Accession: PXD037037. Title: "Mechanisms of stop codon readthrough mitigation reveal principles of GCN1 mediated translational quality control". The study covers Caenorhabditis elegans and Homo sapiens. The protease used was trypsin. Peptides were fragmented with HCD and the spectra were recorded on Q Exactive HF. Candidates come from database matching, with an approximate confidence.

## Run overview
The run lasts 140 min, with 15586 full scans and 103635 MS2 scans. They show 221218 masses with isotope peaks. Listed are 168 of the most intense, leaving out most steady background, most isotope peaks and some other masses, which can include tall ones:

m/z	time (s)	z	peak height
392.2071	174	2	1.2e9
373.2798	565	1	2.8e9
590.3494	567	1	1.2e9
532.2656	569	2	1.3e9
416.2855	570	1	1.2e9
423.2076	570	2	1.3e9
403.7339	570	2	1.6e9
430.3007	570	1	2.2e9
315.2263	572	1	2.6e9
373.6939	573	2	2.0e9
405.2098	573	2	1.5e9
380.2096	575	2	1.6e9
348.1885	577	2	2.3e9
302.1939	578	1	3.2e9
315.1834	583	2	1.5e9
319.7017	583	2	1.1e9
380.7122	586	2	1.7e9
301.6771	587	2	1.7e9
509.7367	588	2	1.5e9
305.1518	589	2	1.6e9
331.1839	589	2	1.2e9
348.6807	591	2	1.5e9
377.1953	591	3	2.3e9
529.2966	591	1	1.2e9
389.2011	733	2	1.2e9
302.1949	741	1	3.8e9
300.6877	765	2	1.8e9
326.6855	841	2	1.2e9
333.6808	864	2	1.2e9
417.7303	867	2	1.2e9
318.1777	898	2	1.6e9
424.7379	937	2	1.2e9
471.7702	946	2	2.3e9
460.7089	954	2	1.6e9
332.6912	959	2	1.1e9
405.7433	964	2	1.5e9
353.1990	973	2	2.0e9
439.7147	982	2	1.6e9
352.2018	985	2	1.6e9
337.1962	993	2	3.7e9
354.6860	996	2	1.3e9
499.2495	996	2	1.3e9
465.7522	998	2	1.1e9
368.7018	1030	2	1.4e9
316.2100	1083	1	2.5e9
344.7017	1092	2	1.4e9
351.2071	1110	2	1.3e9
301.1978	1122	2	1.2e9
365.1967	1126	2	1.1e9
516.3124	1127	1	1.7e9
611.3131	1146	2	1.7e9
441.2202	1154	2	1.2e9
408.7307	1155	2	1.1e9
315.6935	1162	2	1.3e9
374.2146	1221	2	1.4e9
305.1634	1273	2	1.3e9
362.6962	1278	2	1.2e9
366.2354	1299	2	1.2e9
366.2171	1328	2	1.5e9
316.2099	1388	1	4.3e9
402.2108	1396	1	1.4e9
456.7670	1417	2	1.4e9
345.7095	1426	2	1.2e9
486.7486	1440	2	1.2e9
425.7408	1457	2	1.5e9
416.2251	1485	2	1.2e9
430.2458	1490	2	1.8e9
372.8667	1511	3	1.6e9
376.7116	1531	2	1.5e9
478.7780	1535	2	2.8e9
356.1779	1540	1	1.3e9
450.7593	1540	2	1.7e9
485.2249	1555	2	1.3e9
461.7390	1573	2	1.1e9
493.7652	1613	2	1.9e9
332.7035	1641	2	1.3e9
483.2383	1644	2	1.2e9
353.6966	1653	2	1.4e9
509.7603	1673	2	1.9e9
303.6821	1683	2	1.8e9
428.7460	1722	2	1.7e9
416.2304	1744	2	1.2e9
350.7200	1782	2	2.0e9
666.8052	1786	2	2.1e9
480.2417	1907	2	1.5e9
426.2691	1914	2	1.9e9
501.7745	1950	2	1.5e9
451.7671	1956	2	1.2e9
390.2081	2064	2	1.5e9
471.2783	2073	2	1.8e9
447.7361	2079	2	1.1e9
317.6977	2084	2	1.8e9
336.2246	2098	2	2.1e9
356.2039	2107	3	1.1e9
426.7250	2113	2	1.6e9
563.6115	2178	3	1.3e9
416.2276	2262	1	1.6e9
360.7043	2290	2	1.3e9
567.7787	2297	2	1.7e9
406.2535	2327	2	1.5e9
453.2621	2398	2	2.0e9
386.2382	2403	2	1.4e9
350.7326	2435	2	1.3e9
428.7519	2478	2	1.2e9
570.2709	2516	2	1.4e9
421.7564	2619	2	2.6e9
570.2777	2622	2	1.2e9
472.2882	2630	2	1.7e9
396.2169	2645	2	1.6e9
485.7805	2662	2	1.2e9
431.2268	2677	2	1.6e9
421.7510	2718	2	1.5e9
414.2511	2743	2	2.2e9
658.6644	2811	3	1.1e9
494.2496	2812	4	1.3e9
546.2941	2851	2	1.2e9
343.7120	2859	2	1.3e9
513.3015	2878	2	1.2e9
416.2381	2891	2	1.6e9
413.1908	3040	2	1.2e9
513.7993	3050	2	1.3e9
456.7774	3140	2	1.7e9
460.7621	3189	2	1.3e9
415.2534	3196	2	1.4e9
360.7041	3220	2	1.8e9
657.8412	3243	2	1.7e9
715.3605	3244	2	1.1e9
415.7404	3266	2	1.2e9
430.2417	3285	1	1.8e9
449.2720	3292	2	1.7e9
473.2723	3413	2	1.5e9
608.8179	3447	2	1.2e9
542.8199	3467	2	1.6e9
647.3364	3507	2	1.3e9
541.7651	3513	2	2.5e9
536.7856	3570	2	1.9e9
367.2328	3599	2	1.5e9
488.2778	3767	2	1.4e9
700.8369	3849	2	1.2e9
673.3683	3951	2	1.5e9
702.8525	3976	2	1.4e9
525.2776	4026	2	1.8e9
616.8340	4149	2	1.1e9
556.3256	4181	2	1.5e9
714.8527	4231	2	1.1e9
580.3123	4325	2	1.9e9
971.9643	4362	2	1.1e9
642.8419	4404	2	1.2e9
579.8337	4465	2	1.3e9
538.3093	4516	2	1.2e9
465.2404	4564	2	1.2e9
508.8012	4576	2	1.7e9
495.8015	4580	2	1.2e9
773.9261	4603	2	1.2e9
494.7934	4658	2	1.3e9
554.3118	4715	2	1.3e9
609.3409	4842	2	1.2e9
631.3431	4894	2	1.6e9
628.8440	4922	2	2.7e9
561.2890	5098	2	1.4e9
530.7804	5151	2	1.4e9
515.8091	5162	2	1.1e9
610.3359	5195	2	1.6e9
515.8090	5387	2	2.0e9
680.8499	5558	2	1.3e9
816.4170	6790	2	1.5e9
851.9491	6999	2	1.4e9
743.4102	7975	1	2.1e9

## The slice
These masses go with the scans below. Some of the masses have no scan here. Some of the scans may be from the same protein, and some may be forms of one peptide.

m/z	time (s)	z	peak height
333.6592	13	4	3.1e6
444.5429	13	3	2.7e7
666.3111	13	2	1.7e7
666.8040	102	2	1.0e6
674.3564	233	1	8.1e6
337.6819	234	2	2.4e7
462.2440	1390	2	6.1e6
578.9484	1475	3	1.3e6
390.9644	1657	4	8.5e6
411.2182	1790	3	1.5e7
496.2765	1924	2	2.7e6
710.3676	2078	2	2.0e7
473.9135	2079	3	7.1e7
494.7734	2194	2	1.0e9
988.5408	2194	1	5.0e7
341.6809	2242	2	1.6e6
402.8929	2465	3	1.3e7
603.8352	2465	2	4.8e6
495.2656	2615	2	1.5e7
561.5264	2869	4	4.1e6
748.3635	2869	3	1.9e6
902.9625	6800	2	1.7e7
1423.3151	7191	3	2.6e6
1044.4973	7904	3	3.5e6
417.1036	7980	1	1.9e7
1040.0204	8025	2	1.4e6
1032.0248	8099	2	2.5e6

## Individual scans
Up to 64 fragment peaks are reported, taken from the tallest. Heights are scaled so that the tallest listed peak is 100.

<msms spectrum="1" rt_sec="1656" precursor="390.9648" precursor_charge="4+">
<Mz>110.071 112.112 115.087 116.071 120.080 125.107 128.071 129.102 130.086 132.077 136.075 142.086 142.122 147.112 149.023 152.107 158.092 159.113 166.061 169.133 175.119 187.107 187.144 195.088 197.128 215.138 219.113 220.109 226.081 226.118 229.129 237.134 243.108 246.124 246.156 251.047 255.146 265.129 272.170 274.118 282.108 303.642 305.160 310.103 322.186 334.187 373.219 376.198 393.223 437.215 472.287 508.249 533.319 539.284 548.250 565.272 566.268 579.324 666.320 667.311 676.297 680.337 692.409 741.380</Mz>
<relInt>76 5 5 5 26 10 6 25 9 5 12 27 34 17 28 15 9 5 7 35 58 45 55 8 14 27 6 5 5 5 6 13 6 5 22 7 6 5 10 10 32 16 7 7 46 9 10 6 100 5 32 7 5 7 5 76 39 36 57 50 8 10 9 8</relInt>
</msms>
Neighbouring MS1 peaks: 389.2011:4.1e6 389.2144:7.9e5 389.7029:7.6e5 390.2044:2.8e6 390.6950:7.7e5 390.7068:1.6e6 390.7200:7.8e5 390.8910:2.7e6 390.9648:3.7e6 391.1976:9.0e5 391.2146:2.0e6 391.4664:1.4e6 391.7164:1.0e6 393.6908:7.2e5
Rank 1: no reliable match

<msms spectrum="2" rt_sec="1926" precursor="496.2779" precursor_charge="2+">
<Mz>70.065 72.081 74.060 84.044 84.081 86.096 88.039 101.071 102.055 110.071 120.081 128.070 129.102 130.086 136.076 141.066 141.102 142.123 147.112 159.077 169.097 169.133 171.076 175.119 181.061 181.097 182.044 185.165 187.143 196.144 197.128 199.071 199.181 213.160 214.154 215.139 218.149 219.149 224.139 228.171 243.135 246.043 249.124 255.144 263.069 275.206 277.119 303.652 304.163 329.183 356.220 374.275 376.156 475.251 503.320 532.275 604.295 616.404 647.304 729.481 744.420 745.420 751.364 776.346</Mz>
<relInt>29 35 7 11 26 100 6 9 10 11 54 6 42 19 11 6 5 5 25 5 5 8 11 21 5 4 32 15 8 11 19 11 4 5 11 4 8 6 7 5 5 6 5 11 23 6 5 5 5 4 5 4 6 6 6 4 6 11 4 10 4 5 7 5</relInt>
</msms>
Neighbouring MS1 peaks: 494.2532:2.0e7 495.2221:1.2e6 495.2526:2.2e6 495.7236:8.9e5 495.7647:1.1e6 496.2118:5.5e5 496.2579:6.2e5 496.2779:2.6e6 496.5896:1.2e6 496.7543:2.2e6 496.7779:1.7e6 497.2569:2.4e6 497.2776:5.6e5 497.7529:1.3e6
Rank 1: DM[Oxidation]LLEVKK
Probability correct: 0.99
From: Hexokinase-1 (HK1, P19367, Homo sapiens)
Assigned peaks:
m/z 86.096: imm. L/I
m/z 129.102: y1-H2O
m/z 72.081: imm. V
m/z 84.081: imm. K-NH3
m/z 147.112: y1
m/z 263.069: b2
m/z 130.086: y1-NH3
m/z 199.071: b2-CH4SO
m/z 616.404: y5
m/z 84.044: imm. E-H2O
m/z 729.481: y6
m/z 102.055: imm. E
m/z 275.206: y2
m/z 88.039: a1
m/z 376.156: b3
m/z 503.320: y4
m/z 356.220: internal LLE
m/z 374.275: y3

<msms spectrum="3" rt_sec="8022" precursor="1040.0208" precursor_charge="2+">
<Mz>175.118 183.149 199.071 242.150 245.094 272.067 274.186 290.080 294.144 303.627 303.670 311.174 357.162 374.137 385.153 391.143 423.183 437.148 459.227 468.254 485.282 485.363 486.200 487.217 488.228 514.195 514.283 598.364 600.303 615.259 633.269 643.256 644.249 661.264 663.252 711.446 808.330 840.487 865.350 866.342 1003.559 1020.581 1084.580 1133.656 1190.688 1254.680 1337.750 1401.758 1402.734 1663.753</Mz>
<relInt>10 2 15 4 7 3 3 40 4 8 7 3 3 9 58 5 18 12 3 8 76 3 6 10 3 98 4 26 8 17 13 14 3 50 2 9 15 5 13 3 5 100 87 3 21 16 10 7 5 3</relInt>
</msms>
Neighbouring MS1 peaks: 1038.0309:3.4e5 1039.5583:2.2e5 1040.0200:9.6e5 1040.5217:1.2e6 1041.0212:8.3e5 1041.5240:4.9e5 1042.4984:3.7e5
Rank 1: QLC[Carbamidomethyl]EFFGIPM[Oxidation]EILPNVR
Probability correct: 0.99
From: Glycerol kinase (GK, P32189, Homo sapiens)
Assigned peaks:
m/z 1020.581: y9-CH4SO
m/z 514.195: b4-NH3
m/z 1084.580: y9
m/z 485.282: y4
m/z 385.153: b3-NH3
m/z 661.264: b5-NH3
m/z 290.080: internal C[Carbamidomethyl]E
m/z 598.364: y5
m/z 1190.688: y11-CH4SO
m/z 1254.680: y11
m/z 808.330: b6-NH3
m/z 865.350: b7-NH3
m/z 437.148: internal C[Carbamidomethyl]EF
m/z 1337.750: y12-CH4SO
m/z 487.217: internal IPM[Oxidation]E
m/z 175.118: y1
m/z 711.446: y6
m/z 374.137: internal PM[Oxidation]E
m/z 600.303: internal PM[Oxidation]EIL
m/z 468.254: y4-NH3
m/z 1401.758: y12
m/z 245.094: internal PM[Oxidation]
m/z 840.487: y7
m/z 242.150: b2
m/z 1133.656: y10-CH4SO
m/z 272.067: internal C[Carbamidomethyl]E-H2O
m/z 274.186: y2

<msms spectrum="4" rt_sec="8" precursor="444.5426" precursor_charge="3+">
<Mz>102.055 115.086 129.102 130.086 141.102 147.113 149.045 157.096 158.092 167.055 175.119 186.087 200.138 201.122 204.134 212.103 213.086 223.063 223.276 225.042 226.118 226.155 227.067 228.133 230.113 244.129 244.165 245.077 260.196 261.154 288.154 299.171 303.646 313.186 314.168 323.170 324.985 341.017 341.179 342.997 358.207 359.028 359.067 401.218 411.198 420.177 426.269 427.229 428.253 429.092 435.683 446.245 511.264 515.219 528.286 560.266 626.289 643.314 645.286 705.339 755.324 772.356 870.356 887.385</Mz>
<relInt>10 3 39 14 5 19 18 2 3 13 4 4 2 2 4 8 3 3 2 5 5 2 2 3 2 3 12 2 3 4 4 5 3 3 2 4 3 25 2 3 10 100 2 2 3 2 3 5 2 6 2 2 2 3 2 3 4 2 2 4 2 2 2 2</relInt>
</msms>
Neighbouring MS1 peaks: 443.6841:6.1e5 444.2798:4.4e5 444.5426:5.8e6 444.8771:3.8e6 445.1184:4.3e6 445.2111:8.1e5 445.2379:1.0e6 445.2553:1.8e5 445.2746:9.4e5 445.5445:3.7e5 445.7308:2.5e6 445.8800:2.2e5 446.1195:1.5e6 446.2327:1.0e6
Rank 1: KRNEDEDSPNK
Probability correct: 0.99
From: Large ribosomal subunit protein eL31 (RPL31, P62899, Homo sapiens)
Assigned peaks:
m/z 129.102: y1-H2O
m/z 147.113: y1
m/z 130.086: y1-NH3
m/z 358.207: y3
m/z 102.055: imm. E
m/z 427.229: y4-H2O
m/z 626.289: b5-NH3
m/z 261.154: y2
m/z 560.266: y5
m/z 244.129: y2-NH3
m/z 643.314: b5
m/z 341.179: y3-NH3
m/z 870.356: b7-NH3
m/z 755.324: b6-NH3
m/z 528.286: b4
m/z 511.264: b4-NH3
m/z 772.356: b6
m/z 887.385: b7
m/z 435.683: b7-NH3++

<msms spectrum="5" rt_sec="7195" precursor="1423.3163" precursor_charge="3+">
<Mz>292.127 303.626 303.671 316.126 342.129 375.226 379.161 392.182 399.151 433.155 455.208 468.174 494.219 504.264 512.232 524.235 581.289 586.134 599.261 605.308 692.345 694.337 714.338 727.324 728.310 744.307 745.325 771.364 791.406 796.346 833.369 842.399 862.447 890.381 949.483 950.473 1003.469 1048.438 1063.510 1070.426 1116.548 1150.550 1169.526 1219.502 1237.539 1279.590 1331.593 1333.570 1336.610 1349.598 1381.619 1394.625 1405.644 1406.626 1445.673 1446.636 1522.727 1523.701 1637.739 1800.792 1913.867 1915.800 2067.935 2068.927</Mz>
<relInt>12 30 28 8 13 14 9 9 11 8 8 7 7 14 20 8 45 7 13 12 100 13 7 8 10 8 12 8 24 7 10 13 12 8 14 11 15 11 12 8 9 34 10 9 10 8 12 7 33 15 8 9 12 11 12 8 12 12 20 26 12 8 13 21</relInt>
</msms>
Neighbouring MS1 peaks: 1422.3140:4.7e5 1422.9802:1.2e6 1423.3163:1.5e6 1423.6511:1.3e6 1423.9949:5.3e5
Rank 1: NTTGIEESTDGMILGPEDLSYQIYDVSGESNSAVSTEDLK with an M+3 precursor
Probability correct: 0.85
Next best: NTTGIEESTDGMILGPEDLSYQ[Deamidated]IYDVSGESNSAVSTEDLK with an M+2 precursor (prob. 0.05)
A deamidated peptide is hard to tell from a heavier isotope of the unmodified one.
From: La-related protein 4 (LARP4, Q71RC2, Homo sapiens)
Assigned peaks, taking the likeliest candidate:
m/z 692.345: y6
m/z 1150.550: y11
m/z 1336.610: y13
m/z 1800.792: y17
m/z 791.406: y7
m/z 1637.739: y16
m/z 1349.598: b13
m/z 504.264: y4
m/z 949.483: y9
m/z 375.226: y3
m/z 599.261: b6-NH3
m/z 342.129: internal PED
m/z 1063.510: y10
m/z 1522.727: y15
m/z 605.308: y5
m/z 1331.593: b13-H2O
m/z 1405.644: y14-H2O
m/z 1913.867: y18
m/z 292.127: internal YQ
m/z 862.447: y8
m/z 745.325: b7
m/z 1445.673: b14-NH3
m/z 1406.626: y14-NH3
m/z 1048.438: b10
m/z 399.151: internal GPED
m/z 728.310: b7-NH3
m/z 379.161: internal SYQ
m/z 1279.590: y12
m/z 433.155: internal ESTD
m/z 455.208: internal PEDL
m/z 727.324: b7-H2O

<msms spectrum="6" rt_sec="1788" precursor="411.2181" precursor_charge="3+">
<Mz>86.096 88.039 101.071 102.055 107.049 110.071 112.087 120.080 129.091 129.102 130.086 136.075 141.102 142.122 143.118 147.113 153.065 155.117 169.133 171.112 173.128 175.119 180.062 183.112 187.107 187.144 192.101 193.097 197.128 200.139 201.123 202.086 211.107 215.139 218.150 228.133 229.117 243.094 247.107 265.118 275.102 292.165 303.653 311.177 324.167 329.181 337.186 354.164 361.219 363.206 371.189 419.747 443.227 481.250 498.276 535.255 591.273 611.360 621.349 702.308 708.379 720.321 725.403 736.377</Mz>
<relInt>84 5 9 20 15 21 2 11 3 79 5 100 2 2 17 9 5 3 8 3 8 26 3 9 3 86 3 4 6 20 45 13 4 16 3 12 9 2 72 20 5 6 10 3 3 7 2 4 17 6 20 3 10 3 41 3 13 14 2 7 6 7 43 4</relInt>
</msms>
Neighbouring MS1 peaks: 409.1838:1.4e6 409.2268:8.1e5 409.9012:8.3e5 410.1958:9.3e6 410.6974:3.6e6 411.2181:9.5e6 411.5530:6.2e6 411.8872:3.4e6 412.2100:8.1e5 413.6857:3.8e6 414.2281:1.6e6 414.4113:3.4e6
Rank 1: EYTINIHK[Carboxymethyl]R
Probability correct: 0.75
From: Large ribosomal subunit protein eL31 (RPL31, P62899, Homo sapiens), if the peptide is right
Assigned peaks:
m/z 136.075: imm. Y
m/z 187.144: internal TI-CO
m/z 86.096: imm. L/I
m/z 725.403: y5
m/z 498.276: y3
m/z 175.119: y1
m/z 110.071: imm. H
m/z 200.139: internal IN-CO
m/z 102.055: a1
m/z 265.118: a2
m/z 361.219: y2
m/z 215.139: internal TI
m/z 611.360: y4
m/z 228.133: internal IN
m/z 329.181: internal TIN
m/z 363.206: y5++
m/z 708.379: y5-NH3
m/z 197.128: internal TI-H2O
m/z 275.102: b2-H2O
m/z 481.250: y3-NH3
m/z 324.167: internal HK[Carboxymethyl]
m/z 419.747: y6++
m/z 112.087: imm. R-NH3

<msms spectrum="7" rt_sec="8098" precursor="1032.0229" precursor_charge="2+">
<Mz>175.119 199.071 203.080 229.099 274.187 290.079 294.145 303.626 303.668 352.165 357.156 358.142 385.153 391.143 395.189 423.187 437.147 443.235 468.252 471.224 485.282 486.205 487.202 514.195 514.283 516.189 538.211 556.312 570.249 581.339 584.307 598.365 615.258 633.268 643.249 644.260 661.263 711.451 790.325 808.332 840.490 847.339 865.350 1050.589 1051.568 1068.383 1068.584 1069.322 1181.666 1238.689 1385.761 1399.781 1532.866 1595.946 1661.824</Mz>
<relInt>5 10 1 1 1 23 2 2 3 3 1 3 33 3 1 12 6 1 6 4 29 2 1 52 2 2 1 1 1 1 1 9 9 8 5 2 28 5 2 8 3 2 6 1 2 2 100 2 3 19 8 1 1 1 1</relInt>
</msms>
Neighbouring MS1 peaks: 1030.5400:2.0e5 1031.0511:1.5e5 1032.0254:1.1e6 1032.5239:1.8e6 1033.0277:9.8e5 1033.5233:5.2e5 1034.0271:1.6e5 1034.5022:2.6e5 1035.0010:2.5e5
Relative to scan 3, the neutral mass is about 16.00 Da lighter. The peaks in common include scan 3's y1, y2, y4, y5, y6 and y7. Shifted by that mass: scan 3's y9 to 1068.584, y11 to 1238.689, y12 to 1385.761.
Rank 1: QLC[Carbamidomethyl]EFFGIPMEILPNVR
Probability correct: 0.99
From: Glycerol kinase (GK, P32189, Homo sapiens)
Assigned peaks:
m/z 1068.584: y9
m/z 514.195: b4-NH3
m/z 385.153: b3-NH3
m/z 485.282: y4
m/z 661.263: b5-NH3
m/z 290.079: internal C[Carbamidomethyl]E
m/z 1238.689: y11
m/z 598.365: y5
m/z 1385.761: y12
m/z 808.332: b6-NH3
m/z 865.350: b7-NH3
m/z 437.147: internal C[Carbamidomethyl]EF
m/z 468.252: y4-NH3
m/z 175.119: y1
m/z 711.451: y6
m/z 471.224: internal IPME
m/z 1181.666: y10
m/z 352.165: internal FFG
m/z 840.490: y7
m/z 358.142: internal PME
m/z 581.339: y5-NH3
m/z 274.187: y2
m/z 229.099: internal PM
m/z 584.307: internal PMEIL

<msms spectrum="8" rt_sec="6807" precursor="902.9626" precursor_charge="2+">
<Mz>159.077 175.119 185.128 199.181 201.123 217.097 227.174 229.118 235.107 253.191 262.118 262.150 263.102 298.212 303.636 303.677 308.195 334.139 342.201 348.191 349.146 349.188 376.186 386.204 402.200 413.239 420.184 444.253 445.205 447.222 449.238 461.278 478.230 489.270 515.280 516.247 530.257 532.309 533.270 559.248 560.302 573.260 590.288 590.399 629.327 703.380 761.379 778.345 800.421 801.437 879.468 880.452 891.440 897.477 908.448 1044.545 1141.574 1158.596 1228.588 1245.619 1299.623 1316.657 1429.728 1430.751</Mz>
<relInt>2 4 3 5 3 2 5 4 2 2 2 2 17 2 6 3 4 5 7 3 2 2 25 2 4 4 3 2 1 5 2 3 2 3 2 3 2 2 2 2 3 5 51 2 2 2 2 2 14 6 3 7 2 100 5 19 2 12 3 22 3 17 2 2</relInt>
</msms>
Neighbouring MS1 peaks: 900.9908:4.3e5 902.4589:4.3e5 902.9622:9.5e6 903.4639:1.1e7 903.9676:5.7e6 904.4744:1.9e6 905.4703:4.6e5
Rank 1: FDLLASNFPPLPGSSSR
Probability correct: 0.99
From: La-related protein 4 (LARP4, Q71RC2, Homo sapiens)
Assigned peaks:
m/z 897.477: y9
m/z 590.288: y6
m/z 376.186: b3
m/z 1245.619: y12
m/z 1044.545: y10
m/z 263.102: b2
m/z 1316.657: y13
m/z 800.421: y8
m/z 1158.596: y11
m/z 342.201: internal DLL
m/z 880.452: y9-NH3
m/z 199.181: internal LL-CO
m/z 908.448: b8
m/z 573.260: y6-NH3
m/z 227.174: internal LL
m/z 175.119: y1
m/z 413.239: internal DLLA
m/z 308.195: internal PPL
m/z 229.118: internal DL
m/z 560.302: b5
m/z 201.123: internal DL-CO
m/z 185.128: internal LA
m/z 489.270: b4
m/z 1299.623: y13-NH3
m/z 461.278: a4
m/z 879.468: y9-H2O
m/z 348.191: a3
m/z 1228.588: y12-NH3
m/z 420.184: internal ASNF
m/z 1429.728: y14
m/z 262.118: internal NF
m/z 449.238: y9++
m/z 235.107: a2
m/z 532.309: a5
m/z 629.327: b6-H2O
m/z 262.150: y2
m/z 386.204: internal LASN
m/z 159.077: internal AS
m/z 298.212: internal LLA
m/z 761.379: b7

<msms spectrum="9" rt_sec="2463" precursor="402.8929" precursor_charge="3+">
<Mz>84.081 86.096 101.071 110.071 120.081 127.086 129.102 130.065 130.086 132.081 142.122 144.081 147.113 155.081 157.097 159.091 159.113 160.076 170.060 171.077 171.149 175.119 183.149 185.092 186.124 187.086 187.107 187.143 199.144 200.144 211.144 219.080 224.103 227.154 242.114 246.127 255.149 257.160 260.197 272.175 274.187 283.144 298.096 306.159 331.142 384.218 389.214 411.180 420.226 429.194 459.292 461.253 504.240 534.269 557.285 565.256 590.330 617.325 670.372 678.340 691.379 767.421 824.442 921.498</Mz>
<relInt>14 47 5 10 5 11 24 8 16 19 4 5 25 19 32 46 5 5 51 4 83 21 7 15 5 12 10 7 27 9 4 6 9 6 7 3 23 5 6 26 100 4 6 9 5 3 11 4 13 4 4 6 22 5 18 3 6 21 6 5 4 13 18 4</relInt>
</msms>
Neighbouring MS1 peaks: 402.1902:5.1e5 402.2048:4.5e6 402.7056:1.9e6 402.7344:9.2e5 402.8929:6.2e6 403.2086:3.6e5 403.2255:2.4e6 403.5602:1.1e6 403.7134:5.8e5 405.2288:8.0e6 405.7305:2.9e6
Rank 1: VVSPGPLHC[Carbamidomethyl]LK
Probability correct: 0.99
From: Solute carrier family 25 member 36 (SLC25A36, Q96CQ1, Homo sapiens)
Assigned peaks:
m/z 171.149: a2
m/z 86.096: imm. L/I
m/z 199.144: b2
m/z 147.113: y1
m/z 129.102: y1-H2O
m/z 824.442: y7
m/z 557.285: y4
m/z 130.086: y1-NH3
m/z 84.081: imm. K-NH3
m/z 420.226: y3
m/z 767.421: y6
m/z 110.071: imm. H
m/z 224.103: internal SPG-H2O
m/z 242.114: internal SPG
m/z 461.253: y8++
m/z 260.197: y2
m/z 670.372: y5
m/z 921.498: y8
m/z 411.180: internal LHC[Carbamidomethyl]
m/z 384.218: y6++

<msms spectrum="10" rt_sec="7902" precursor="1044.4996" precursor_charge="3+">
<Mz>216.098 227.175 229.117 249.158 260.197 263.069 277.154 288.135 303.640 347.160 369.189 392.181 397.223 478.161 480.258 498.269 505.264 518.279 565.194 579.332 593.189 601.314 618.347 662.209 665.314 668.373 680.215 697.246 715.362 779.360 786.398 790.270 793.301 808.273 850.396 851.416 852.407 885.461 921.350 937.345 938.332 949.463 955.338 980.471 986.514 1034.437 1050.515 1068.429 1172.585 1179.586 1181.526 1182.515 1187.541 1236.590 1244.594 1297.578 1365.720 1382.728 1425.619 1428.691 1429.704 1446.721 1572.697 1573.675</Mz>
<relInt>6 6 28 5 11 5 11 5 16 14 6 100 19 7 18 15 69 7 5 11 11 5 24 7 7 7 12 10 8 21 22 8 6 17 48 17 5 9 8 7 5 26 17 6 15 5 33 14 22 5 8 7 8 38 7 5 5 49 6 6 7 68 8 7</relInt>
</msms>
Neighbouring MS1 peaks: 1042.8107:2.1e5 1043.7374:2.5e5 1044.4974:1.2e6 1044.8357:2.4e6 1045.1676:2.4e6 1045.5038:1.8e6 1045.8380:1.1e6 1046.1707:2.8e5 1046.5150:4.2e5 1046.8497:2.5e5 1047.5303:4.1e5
Rank 1: DLYLISQM[Oxidation]DSDQFIPIWTVANM[Oxidation]EEIK
Probability correct: 0.99
From: La-related protein 4 (LARP4, Q71RC2, Homo sapiens)
Assigned peaks:
m/z 392.181: b3
m/z 505.264: b4
m/z 1446.721: y12
m/z 1382.728: y12-CH4SO
m/z 850.396: y7
m/z 1236.590: y10
m/z 1050.515: y9
m/z 229.117: b2
m/z 949.463: y8
m/z 618.347: b5
m/z 1172.585: y10-CH4SO
m/z 786.398: y7-CH4SO
m/z 779.360: y6
m/z 397.223: internal PIW
m/z 498.269: internal PIWT
m/z 986.514: y9-CH4SO
m/z 260.197: y2
m/z 277.154: internal LY
m/z 885.461: y8-CH4SO
m/z 715.362: y12-NH3++
m/z 1572.697: b13
m/z 518.279: y4
m/z 668.373: internal PIWTVA
m/z 665.314: y5
m/z 1429.704: y12-NH3
m/z 478.161: internal SQM[Oxidation]D
m/z 1182.515: b10
m/z 227.175: internal LI
m/z 216.098: internal SQ
m/z 1425.619: b12
m/z 980.471: b8
m/z 288.135: internal WT
m/z 249.158: internal LY-CO
m/z 263.069: internal M[Oxidation]D
m/z 601.314: y5-CH4SO

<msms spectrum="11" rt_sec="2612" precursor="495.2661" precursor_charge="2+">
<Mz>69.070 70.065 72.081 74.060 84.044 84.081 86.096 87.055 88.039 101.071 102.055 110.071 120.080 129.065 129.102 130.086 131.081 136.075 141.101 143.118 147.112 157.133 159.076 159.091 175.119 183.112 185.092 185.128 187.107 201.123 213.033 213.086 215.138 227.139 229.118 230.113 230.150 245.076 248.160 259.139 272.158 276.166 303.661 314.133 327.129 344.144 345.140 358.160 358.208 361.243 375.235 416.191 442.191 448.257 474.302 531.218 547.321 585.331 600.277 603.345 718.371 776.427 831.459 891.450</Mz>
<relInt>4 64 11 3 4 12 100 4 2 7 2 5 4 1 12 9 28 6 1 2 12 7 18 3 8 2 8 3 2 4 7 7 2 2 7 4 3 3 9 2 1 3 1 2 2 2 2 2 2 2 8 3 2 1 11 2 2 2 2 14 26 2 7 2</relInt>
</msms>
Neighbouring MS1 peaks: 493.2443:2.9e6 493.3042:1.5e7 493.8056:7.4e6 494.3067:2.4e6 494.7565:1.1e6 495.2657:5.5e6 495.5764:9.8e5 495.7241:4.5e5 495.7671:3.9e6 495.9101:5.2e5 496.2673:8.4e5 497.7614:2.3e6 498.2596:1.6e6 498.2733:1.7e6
Rank 1: SAIN[Deamidated]EVVTR
Probability correct: 0.99
From: Large ribosomal subunit protein eL31 (RPL31, P62899, Homo sapiens)
Assigned peaks:
m/z 86.096: imm. L/I
m/z 131.081: a2
m/z 718.371: y6
m/z 159.076: b2
m/z 603.345: y5
m/z 72.081: imm. V
m/z 474.302: y4
m/z 175.119: y1
m/z 375.235: y3
m/z 157.133: internal AI-CO
m/z 831.459: y7
m/z 229.118: internal IN[Deamidated]
m/z 201.123: internal VT
m/z 84.044: imm. E-H2O
m/z 276.166: y2
m/z 74.060: imm. T
m/z 185.128: internal AI
m/z 245.076: internal N[Deamidated]E
m/z 344.144: internal N[Deamidated]EV
m/z 183.112: internal VT-H2O
m/z 259.139: y2-NH3
m/z 585.331: y5-H2O
m/z 358.160: internal IN[Deamidated]E
m/z 102.055: imm. E
m/z 358.208: y3-NH3
m/z 272.158: b3

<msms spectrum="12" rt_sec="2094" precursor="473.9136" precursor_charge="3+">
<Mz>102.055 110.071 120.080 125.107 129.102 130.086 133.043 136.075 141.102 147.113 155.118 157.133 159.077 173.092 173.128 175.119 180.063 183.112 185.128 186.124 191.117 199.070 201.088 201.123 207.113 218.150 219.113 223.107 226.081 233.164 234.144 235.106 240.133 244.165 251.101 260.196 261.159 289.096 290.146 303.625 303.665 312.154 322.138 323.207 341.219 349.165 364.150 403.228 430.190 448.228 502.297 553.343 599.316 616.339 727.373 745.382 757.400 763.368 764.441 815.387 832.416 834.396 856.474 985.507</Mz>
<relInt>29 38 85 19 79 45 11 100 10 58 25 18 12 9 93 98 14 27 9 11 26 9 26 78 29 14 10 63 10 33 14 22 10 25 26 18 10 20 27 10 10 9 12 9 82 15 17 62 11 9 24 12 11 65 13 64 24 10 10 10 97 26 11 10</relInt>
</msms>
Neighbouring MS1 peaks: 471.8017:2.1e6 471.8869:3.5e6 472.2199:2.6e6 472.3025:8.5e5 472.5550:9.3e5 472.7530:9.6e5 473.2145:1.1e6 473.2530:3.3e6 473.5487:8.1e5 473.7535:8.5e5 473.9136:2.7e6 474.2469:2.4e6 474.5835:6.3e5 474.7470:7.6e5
Rank 1: LSYAEVC[Carbamidomethyl]QKPPK
Probability correct: 0.99
From: La-related protein 4 (LARP4, Q71RC2, Homo sapiens)
Assigned peaks:
m/z 136.075: imm. Y
m/z 173.128: a2
m/z 341.219: y3
m/z 129.102: y1-H2O
m/z 201.123: b2
m/z 147.113: y1
m/z 130.086: y1-NH3
m/z 102.055: imm. E
m/z 183.112: b2-H2O
m/z 244.165: y2
m/z 757.400: y6
m/z 364.150: internal YAE
m/z 322.138: internal SYA
m/z 856.474: y7
m/z 133.043: imm. C(cam)
m/z 985.507: y8
m/z 323.207: y3-H2O
Probable co-eluting peptide: LSENVIDR [z=2] - y1 175.119, y2 290.146, y3 403.228, y4 502.297, y5 616.339, y6 745.382, y7 832.416

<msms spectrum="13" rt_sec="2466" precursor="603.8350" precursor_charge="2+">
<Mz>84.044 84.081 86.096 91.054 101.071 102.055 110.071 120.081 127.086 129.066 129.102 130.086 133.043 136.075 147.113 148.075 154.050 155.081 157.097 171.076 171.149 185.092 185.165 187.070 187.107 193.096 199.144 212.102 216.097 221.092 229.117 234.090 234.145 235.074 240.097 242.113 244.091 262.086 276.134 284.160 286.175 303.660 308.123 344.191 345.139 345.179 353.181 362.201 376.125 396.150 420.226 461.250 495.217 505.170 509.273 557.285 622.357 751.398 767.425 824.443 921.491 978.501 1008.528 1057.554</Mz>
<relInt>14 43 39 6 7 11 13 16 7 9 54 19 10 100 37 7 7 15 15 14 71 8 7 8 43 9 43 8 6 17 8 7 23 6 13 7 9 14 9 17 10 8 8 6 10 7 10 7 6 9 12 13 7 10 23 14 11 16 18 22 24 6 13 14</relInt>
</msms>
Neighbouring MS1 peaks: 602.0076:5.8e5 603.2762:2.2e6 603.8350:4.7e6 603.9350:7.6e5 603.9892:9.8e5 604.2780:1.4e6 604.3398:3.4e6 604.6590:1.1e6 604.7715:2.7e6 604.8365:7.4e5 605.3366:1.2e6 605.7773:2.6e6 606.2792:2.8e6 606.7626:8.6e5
Same neutral mass as scan 9, at another charge and at about the same time. The peaks in common include scan 9's b2, y1, y3, y4, y6, y7, y8 and y8++.
Rank 1: VVSPGPLHC[Carbamidomethyl]LK
Probability correct: 0.99
From: Solute carrier family 25 member 36 (SLC25A36, Q96CQ1, Homo sapiens)
Assigned peaks:
m/z 171.149: a2
m/z 129.102: y1-H2O
m/z 84.081: imm. K-NH3
m/z 199.144: b2
m/z 86.096: imm. L/I
m/z 147.113: y1
m/z 921.491: y8
m/z 824.443: y7
m/z 130.086: y1-NH3
m/z 767.425: y6
m/z 284.160: internal VSP
m/z 557.285: y4
m/z 1008.528: y9
m/z 110.071: imm. H
m/z 461.250: y8++
m/z 420.226: y3
m/z 133.043: imm. C(cam)
m/z 286.175: b3
m/z 242.113: internal SPG

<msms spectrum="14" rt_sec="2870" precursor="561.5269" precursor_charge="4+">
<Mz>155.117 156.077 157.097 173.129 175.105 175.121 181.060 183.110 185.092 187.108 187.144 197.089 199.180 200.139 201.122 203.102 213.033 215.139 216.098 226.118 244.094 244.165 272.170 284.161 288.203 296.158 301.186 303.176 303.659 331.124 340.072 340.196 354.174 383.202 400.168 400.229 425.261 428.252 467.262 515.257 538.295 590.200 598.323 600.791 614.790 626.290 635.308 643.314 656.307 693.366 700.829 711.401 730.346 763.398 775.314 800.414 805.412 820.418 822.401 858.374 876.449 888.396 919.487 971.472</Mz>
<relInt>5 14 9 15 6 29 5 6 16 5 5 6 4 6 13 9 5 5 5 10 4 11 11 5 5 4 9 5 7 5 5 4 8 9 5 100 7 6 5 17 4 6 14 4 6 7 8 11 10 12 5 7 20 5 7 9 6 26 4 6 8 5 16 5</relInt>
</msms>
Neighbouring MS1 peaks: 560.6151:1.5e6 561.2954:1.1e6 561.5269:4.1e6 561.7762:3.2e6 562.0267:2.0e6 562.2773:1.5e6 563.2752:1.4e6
Rank 1: LSSFYHHEAGVTALSQDPQR
Probability correct: 0.90
From: Ankyrin repeat and LEM domain-containing protein 2 (ANKLE2, Q86XL3, Homo sapiens)
Assigned peaks:
m/z 400.229: y3
m/z 175.121: y1
m/z 730.346: y6
m/z 515.257: y4
m/z 173.129: a2
m/z 201.122: b2
m/z 643.314: y5
m/z 656.307: b12-H2O++
m/z 226.118: internal PQ
m/z 383.202: y3-NH3
m/z 157.097: internal GV
m/z 626.290: y5-NH3
m/z 614.790: b11++
m/z 183.110: b2-H2O
m/z 216.098: internal SQ
m/z 331.124: internal SQD
m/z 303.176: y2
m/z 700.829: b13++
m/z 244.094: internal QD

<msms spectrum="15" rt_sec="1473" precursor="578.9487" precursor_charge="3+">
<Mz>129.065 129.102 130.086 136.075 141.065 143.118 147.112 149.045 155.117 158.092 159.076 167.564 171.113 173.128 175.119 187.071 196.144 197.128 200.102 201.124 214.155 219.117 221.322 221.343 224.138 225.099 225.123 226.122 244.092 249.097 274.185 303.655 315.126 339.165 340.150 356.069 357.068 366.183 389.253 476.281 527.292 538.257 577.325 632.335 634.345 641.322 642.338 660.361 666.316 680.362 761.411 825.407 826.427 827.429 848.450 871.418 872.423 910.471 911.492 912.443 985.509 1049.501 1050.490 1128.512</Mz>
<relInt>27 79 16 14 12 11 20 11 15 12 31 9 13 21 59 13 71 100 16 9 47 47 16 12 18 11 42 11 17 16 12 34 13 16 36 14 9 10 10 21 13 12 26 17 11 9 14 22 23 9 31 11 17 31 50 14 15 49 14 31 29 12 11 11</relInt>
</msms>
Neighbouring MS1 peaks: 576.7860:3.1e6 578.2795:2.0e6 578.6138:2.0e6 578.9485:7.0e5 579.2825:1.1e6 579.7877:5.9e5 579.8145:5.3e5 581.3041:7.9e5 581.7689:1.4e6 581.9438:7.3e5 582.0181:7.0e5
Rank 1: QLDAGAQHSTM[Oxidation]TSTLR with an M+2 precursor
Probability correct: 0.90
From: Coiled-coil domain-containing protein 138 (CCDC138, Q96M89, Homo sapiens)
Assigned peaks:
m/z 175.119: y1
m/z 848.450: y8-CH4SO
m/z 214.155: a2
m/z 225.123: b2-NH3
m/z 340.150: b3-NH3
m/z 761.411: y7-CH4SO
m/z 912.443: y8
m/z 985.509: y9-CH4SO
m/z 577.325: y5
m/z 666.316: b7-H2O
m/z 660.361: y6-CH4SO
m/z 476.281: y4
m/z 224.138: b2-H2O
m/z 244.092: internal DAG
m/z 200.102: internal AGA
m/z 339.165: b3-H2O
m/z 1049.501: y9
m/z 158.092: y1-NH3
m/z 538.257: b6-H2O
m/z 825.407: y7
m/z 389.253: y3

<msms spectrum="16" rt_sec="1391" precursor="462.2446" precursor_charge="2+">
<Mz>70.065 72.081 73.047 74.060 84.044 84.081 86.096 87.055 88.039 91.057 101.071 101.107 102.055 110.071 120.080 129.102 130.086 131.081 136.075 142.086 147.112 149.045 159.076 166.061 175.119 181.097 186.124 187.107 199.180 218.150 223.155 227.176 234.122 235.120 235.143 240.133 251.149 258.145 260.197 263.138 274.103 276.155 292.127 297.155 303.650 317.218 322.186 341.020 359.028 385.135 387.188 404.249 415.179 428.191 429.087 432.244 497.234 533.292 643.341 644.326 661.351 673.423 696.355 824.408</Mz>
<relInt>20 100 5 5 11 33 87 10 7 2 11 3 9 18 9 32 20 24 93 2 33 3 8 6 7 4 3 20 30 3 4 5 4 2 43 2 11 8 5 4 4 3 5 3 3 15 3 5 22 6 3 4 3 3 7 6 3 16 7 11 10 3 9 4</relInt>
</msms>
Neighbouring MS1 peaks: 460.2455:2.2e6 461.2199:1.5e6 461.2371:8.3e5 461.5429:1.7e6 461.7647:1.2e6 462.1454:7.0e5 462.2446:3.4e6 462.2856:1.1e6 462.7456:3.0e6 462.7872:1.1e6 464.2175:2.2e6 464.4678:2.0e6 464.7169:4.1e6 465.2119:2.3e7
Rank 1: VYQTDGLK
Probability correct: 0.99
From: Solute carrier family 25 member 36 (SLC25A36, Q96CQ1, Homo sapiens)
Assigned peaks:
m/z 72.081: imm. V
m/z 136.075: imm. Y
m/z 86.096: imm. L/I
m/z 235.143: a2
m/z 147.112: y1
m/z 84.081: imm. K-NH3
m/z 129.102: y1-H2O
m/z 130.086: y1-NH3
m/z 533.292: y5
m/z 317.218: y3
m/z 644.326: y6-NH3
m/z 84.044: imm. Q-NH3
m/z 101.071: imm. Q
m/z 661.351: y6
m/z 258.145: y5-H2O++
m/z 88.039: imm. D
m/z 643.341: y6-H2O
m/z 432.244: y4
m/z 260.197: y2
m/z 292.127: internal YQ
m/z 74.060: imm. T
m/z 274.103: internal TDG
m/z 824.408: y7
m/z 263.138: b2
m/z 387.188: internal TDGL
m/z 101.107: imm. K

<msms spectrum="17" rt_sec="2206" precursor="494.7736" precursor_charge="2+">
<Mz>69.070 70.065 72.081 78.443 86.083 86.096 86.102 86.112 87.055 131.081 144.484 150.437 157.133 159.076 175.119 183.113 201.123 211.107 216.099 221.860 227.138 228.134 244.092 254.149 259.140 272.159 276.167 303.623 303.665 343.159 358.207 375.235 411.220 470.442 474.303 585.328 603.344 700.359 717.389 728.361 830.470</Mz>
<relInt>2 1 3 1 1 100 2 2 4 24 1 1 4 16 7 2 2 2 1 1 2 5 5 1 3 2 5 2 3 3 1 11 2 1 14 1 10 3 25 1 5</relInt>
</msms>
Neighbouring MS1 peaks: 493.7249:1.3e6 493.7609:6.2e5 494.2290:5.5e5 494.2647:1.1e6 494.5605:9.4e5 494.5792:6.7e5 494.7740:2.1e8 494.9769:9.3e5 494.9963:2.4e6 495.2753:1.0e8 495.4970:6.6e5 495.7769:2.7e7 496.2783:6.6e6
Relative to scan 11, the neutral mass is about 0.99 Da lighter. The peaks in common include scan 11's b2, b3, y1, y2, y3, y4 and y5. Moved by the same mass: that scan's y6 to 717.389, y7 to 830.470.
Rank 1: SAINEVVTR
Probability correct: 0.99
From: Large ribosomal subunit protein eL31 (RPL31, P62899, Homo sapiens)
Assigned peaks:
m/z 86.096: imm. L/I
m/z 717.389: y6
m/z 131.081: a2
m/z 159.076: b2
m/z 474.303: y4
m/z 375.235: y3
m/z 603.344: y5
m/z 175.119: y1
m/z 228.134: internal IN
m/z 830.470: y7
m/z 276.167: y2
m/z 244.092: internal NE
m/z 87.055: imm. N
m/z 72.081: imm. V
m/z 343.159: internal NEV
m/z 700.359: y6-NH3
m/z 259.140: y2-NH3
m/z 272.159: b3
m/z 183.113: internal VT-H2O
m/z 201.123: internal VT
m/z 254.149: b3-H2O
m/z 358.207: y3-NH3
m/z 216.099: internal NE-CO

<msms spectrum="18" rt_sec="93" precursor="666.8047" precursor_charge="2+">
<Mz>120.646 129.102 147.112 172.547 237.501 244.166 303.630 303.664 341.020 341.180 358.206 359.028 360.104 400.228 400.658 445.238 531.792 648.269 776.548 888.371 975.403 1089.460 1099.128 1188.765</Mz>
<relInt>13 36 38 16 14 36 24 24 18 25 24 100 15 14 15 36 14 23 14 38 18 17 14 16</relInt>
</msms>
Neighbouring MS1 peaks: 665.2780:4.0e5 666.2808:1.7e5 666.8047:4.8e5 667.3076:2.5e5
Against scan 4, this peptide measures about 0.99 Da heavier. Shared peaks include scan 4's y1 and y3. Moved by the same mass: scan 4's b7 to 888.371.
Rank 1: KRN[Deamidated]EDEDSPNK
Probability correct: 0.75
From: Large ribosomal subunit protein eL31 (RPL31, P62899, Homo sapiens), if the peptide is right
Assigned peaks:
m/z 147.112: y1
m/z 888.371: b7
m/z 445.238: y4
m/z 129.102: y1-H2O
m/z 341.180: y3-NH3
m/z 358.206: y3
m/z 975.403: b8
m/z 360.104: internal N[Deamidated]ED
m/z 400.228: b3

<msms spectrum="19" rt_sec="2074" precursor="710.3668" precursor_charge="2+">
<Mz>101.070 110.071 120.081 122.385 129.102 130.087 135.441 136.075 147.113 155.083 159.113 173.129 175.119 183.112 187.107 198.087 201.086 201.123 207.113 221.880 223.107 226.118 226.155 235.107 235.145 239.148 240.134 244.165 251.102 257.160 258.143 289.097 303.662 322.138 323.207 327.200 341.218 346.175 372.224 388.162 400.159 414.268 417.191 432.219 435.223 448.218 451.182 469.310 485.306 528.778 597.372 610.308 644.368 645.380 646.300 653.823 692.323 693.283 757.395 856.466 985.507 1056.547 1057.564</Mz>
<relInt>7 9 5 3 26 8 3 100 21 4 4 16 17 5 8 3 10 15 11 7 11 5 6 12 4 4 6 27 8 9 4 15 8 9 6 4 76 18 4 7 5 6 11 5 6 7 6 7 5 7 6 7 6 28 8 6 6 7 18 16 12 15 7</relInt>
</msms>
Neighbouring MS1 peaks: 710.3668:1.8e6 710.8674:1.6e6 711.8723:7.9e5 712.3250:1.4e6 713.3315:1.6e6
The same neutral mass as scan 12, in a different charge state and at about the same time. The peaks in common include scan 12's b2, y1, y2, y3, y6, y7 and y8.
Rank 1: LSYAEVC[Carbamidomethyl]QKPPK
Probability correct: 0.99
From: La-related protein 4 (LARP4, Q71RC2, Homo sapiens)
Assigned peaks:
m/z 136.075: imm. Y
m/z 341.218: y3
m/z 244.165: y2
m/z 129.102: y1-H2O
m/z 147.113: y1
m/z 346.175: b3-H2O
m/z 757.395: y6
m/z 173.129: a2
m/z 856.466: y7
m/z 1056.547: y9
m/z 201.123: b2
m/z 289.097: internal C[Carbamidomethyl]Q
m/z 985.507: y8
m/z 235.107: internal YA
m/z 223.107: internal SY-CO
m/z 417.191: internal C[Carbamidomethyl]QK
m/z 207.113: internal YA-CO
m/z 201.086: internal AE
m/z 257.160: internal QK
m/z 322.138: internal SYA
m/z 130.087: y1-NH3
m/z 251.102: internal SY
m/z 469.310: y4
m/z 388.162: internal VC[Carbamidomethyl]Q
m/z 610.308: y10++
m/z 101.070: imm. Q
m/z 528.778: y9++
m/z 226.155: y2-H2O
m/z 597.372: y5
m/z 323.207: y3-H2O
m/z 435.223: b4
m/z 451.182: internal SYAE
m/z 653.823: y11++
m/z 183.112: b2-H2O

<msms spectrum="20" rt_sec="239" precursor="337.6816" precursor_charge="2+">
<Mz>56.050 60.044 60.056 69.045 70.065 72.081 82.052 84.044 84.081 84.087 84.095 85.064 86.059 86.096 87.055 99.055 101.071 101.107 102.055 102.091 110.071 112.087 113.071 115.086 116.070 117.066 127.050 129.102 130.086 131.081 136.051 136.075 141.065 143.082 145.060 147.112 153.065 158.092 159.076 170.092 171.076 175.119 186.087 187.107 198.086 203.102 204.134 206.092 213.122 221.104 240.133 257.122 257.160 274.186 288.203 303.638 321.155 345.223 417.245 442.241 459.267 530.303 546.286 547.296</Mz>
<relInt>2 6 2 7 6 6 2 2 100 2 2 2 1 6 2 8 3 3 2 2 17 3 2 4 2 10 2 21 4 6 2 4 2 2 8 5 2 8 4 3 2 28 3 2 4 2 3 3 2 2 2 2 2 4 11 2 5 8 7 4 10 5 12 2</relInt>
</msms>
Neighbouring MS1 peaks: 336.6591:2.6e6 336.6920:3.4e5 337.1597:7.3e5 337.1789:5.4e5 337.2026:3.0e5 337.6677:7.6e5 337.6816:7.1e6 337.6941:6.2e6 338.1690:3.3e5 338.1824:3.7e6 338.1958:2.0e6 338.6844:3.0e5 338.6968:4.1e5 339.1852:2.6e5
Rank 1: GSANAVR
Probability correct: 0.98
From: Mitochondrial import inner membrane translocase subunit Tim17-B (TIMM17B, O60830, Homo sapiens)
Assigned peaks:
m/z 175.119: y1
m/z 117.066: a2
m/z 459.267: y4
m/z 345.223: y3
m/z 158.092: y1-NH3
m/z 145.060: b2
m/z 60.044: imm. S
m/z 72.081: imm. V
m/z 530.303: y5
m/z 198.086: b3-H2O
m/z 442.241: y4-NH3
m/z 274.186: y2
m/z 112.087: imm. R-NH3
m/z 127.050: b2-H2O
m/z 87.055: imm. N
m/z 257.122: internal ANA
m/z 257.160: y2-NH3

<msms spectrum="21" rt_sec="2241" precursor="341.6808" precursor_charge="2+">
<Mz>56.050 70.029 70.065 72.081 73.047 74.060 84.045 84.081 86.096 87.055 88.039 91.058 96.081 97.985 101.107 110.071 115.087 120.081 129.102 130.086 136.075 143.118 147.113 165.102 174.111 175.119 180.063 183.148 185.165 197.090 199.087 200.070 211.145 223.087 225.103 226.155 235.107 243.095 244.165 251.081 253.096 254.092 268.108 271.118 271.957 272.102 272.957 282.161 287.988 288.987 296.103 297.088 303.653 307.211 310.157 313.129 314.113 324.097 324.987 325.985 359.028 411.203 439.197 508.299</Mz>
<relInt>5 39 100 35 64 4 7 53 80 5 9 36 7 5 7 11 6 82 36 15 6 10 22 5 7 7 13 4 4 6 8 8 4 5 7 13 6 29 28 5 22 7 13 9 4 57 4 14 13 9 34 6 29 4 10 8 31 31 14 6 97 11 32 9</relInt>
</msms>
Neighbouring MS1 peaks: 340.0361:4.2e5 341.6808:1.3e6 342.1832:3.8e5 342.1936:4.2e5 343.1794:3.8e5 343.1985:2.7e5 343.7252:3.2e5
Rank 1: none found

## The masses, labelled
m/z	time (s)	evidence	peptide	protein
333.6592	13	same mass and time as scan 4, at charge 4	KRNEDEDSPNK	RPL31
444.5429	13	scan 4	KRNEDEDSPNK	RPL31
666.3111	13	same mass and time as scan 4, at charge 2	KRNEDEDSPNK	RPL31
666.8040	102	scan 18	KRN[Deamidated]EDEDSPNK (uncertain)	RPL31, if the peptide is right
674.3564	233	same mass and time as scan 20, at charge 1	GSANAVR	TIMM17B
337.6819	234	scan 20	GSANAVR	TIMM17B
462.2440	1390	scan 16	VYQTDGLK	SLC25A36
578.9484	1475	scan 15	QLDAGAQHSTM[Oxidation]TSTLR with an M+2 precursor	CCDC138
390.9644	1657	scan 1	not assigned	-
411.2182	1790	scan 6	EYTINIHK[Carboxymethyl]R (uncertain)	RPL31, if the peptide is right
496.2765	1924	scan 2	DM[Oxidation]LLEVKK	HK1
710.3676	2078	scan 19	LSYAEVC[Carbamidomethyl]QKPPK	LARP4
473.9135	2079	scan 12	LSYAEVC[Carbamidomethyl]QKPPK	LARP4
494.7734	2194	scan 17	SAINEVVTR	RPL31
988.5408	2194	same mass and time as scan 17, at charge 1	SAINEVVTR	RPL31
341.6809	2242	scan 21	not assigned	-
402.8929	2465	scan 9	VVSPGPLHC[Carbamidomethyl]LK	SLC25A36
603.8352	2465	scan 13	VVSPGPLHC[Carbamidomethyl]LK	SLC25A36
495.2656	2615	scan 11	SAIN[Deamidated]EVVTR	RPL31
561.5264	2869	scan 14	LSSFYHHEAGVTALSQDPQR	ANKLE2
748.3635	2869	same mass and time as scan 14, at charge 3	LSSFYHHEAGVTALSQDPQR	ANKLE2
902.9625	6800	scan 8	FDLLASNFPPLPGSSSR	LARP4
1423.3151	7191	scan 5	NTTGIEESTDGMILGPEDLSYQIYDVSGESNSAVSTEDLK with an M+3 precursor	LARP4
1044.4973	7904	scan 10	DLYLISQM[Oxidation]DSDQFIPIWTVANM[Oxidation]EEIK	LARP4
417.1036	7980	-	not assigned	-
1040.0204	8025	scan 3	QLC[Carbamidomethyl]EFFGIPM[Oxidation]EILPNVR	GK
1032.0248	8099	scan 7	QLC[Carbamidomethyl]EFFGIPMEILPNVR	GK

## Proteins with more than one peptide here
- Scans 4, 11 and 17: 2 peptides of Large ribosomal subunit protein eL31 (RPL31, P62899, Homo sapiens). These scans cover residues 15-23 and 91-101 of its 125 residues. Scans 6 and 18 may belong here too.
- Scans 5, 8, 10, 12 and 19: 4 peptides of La-related protein 4 (LARP4, Q71RC2, Homo sapiens). These scans cover residues 81-120, 139-164, 477-493 and 617-628 of its 724 residues.
- Scans 9, 13 and 16: 2 peptides of Solute carrier family 25 member 36 (SLC25A36, Q96CQ1, Homo sapiens). These scans cover residues 59-69 and 167-174 of its 311 residues.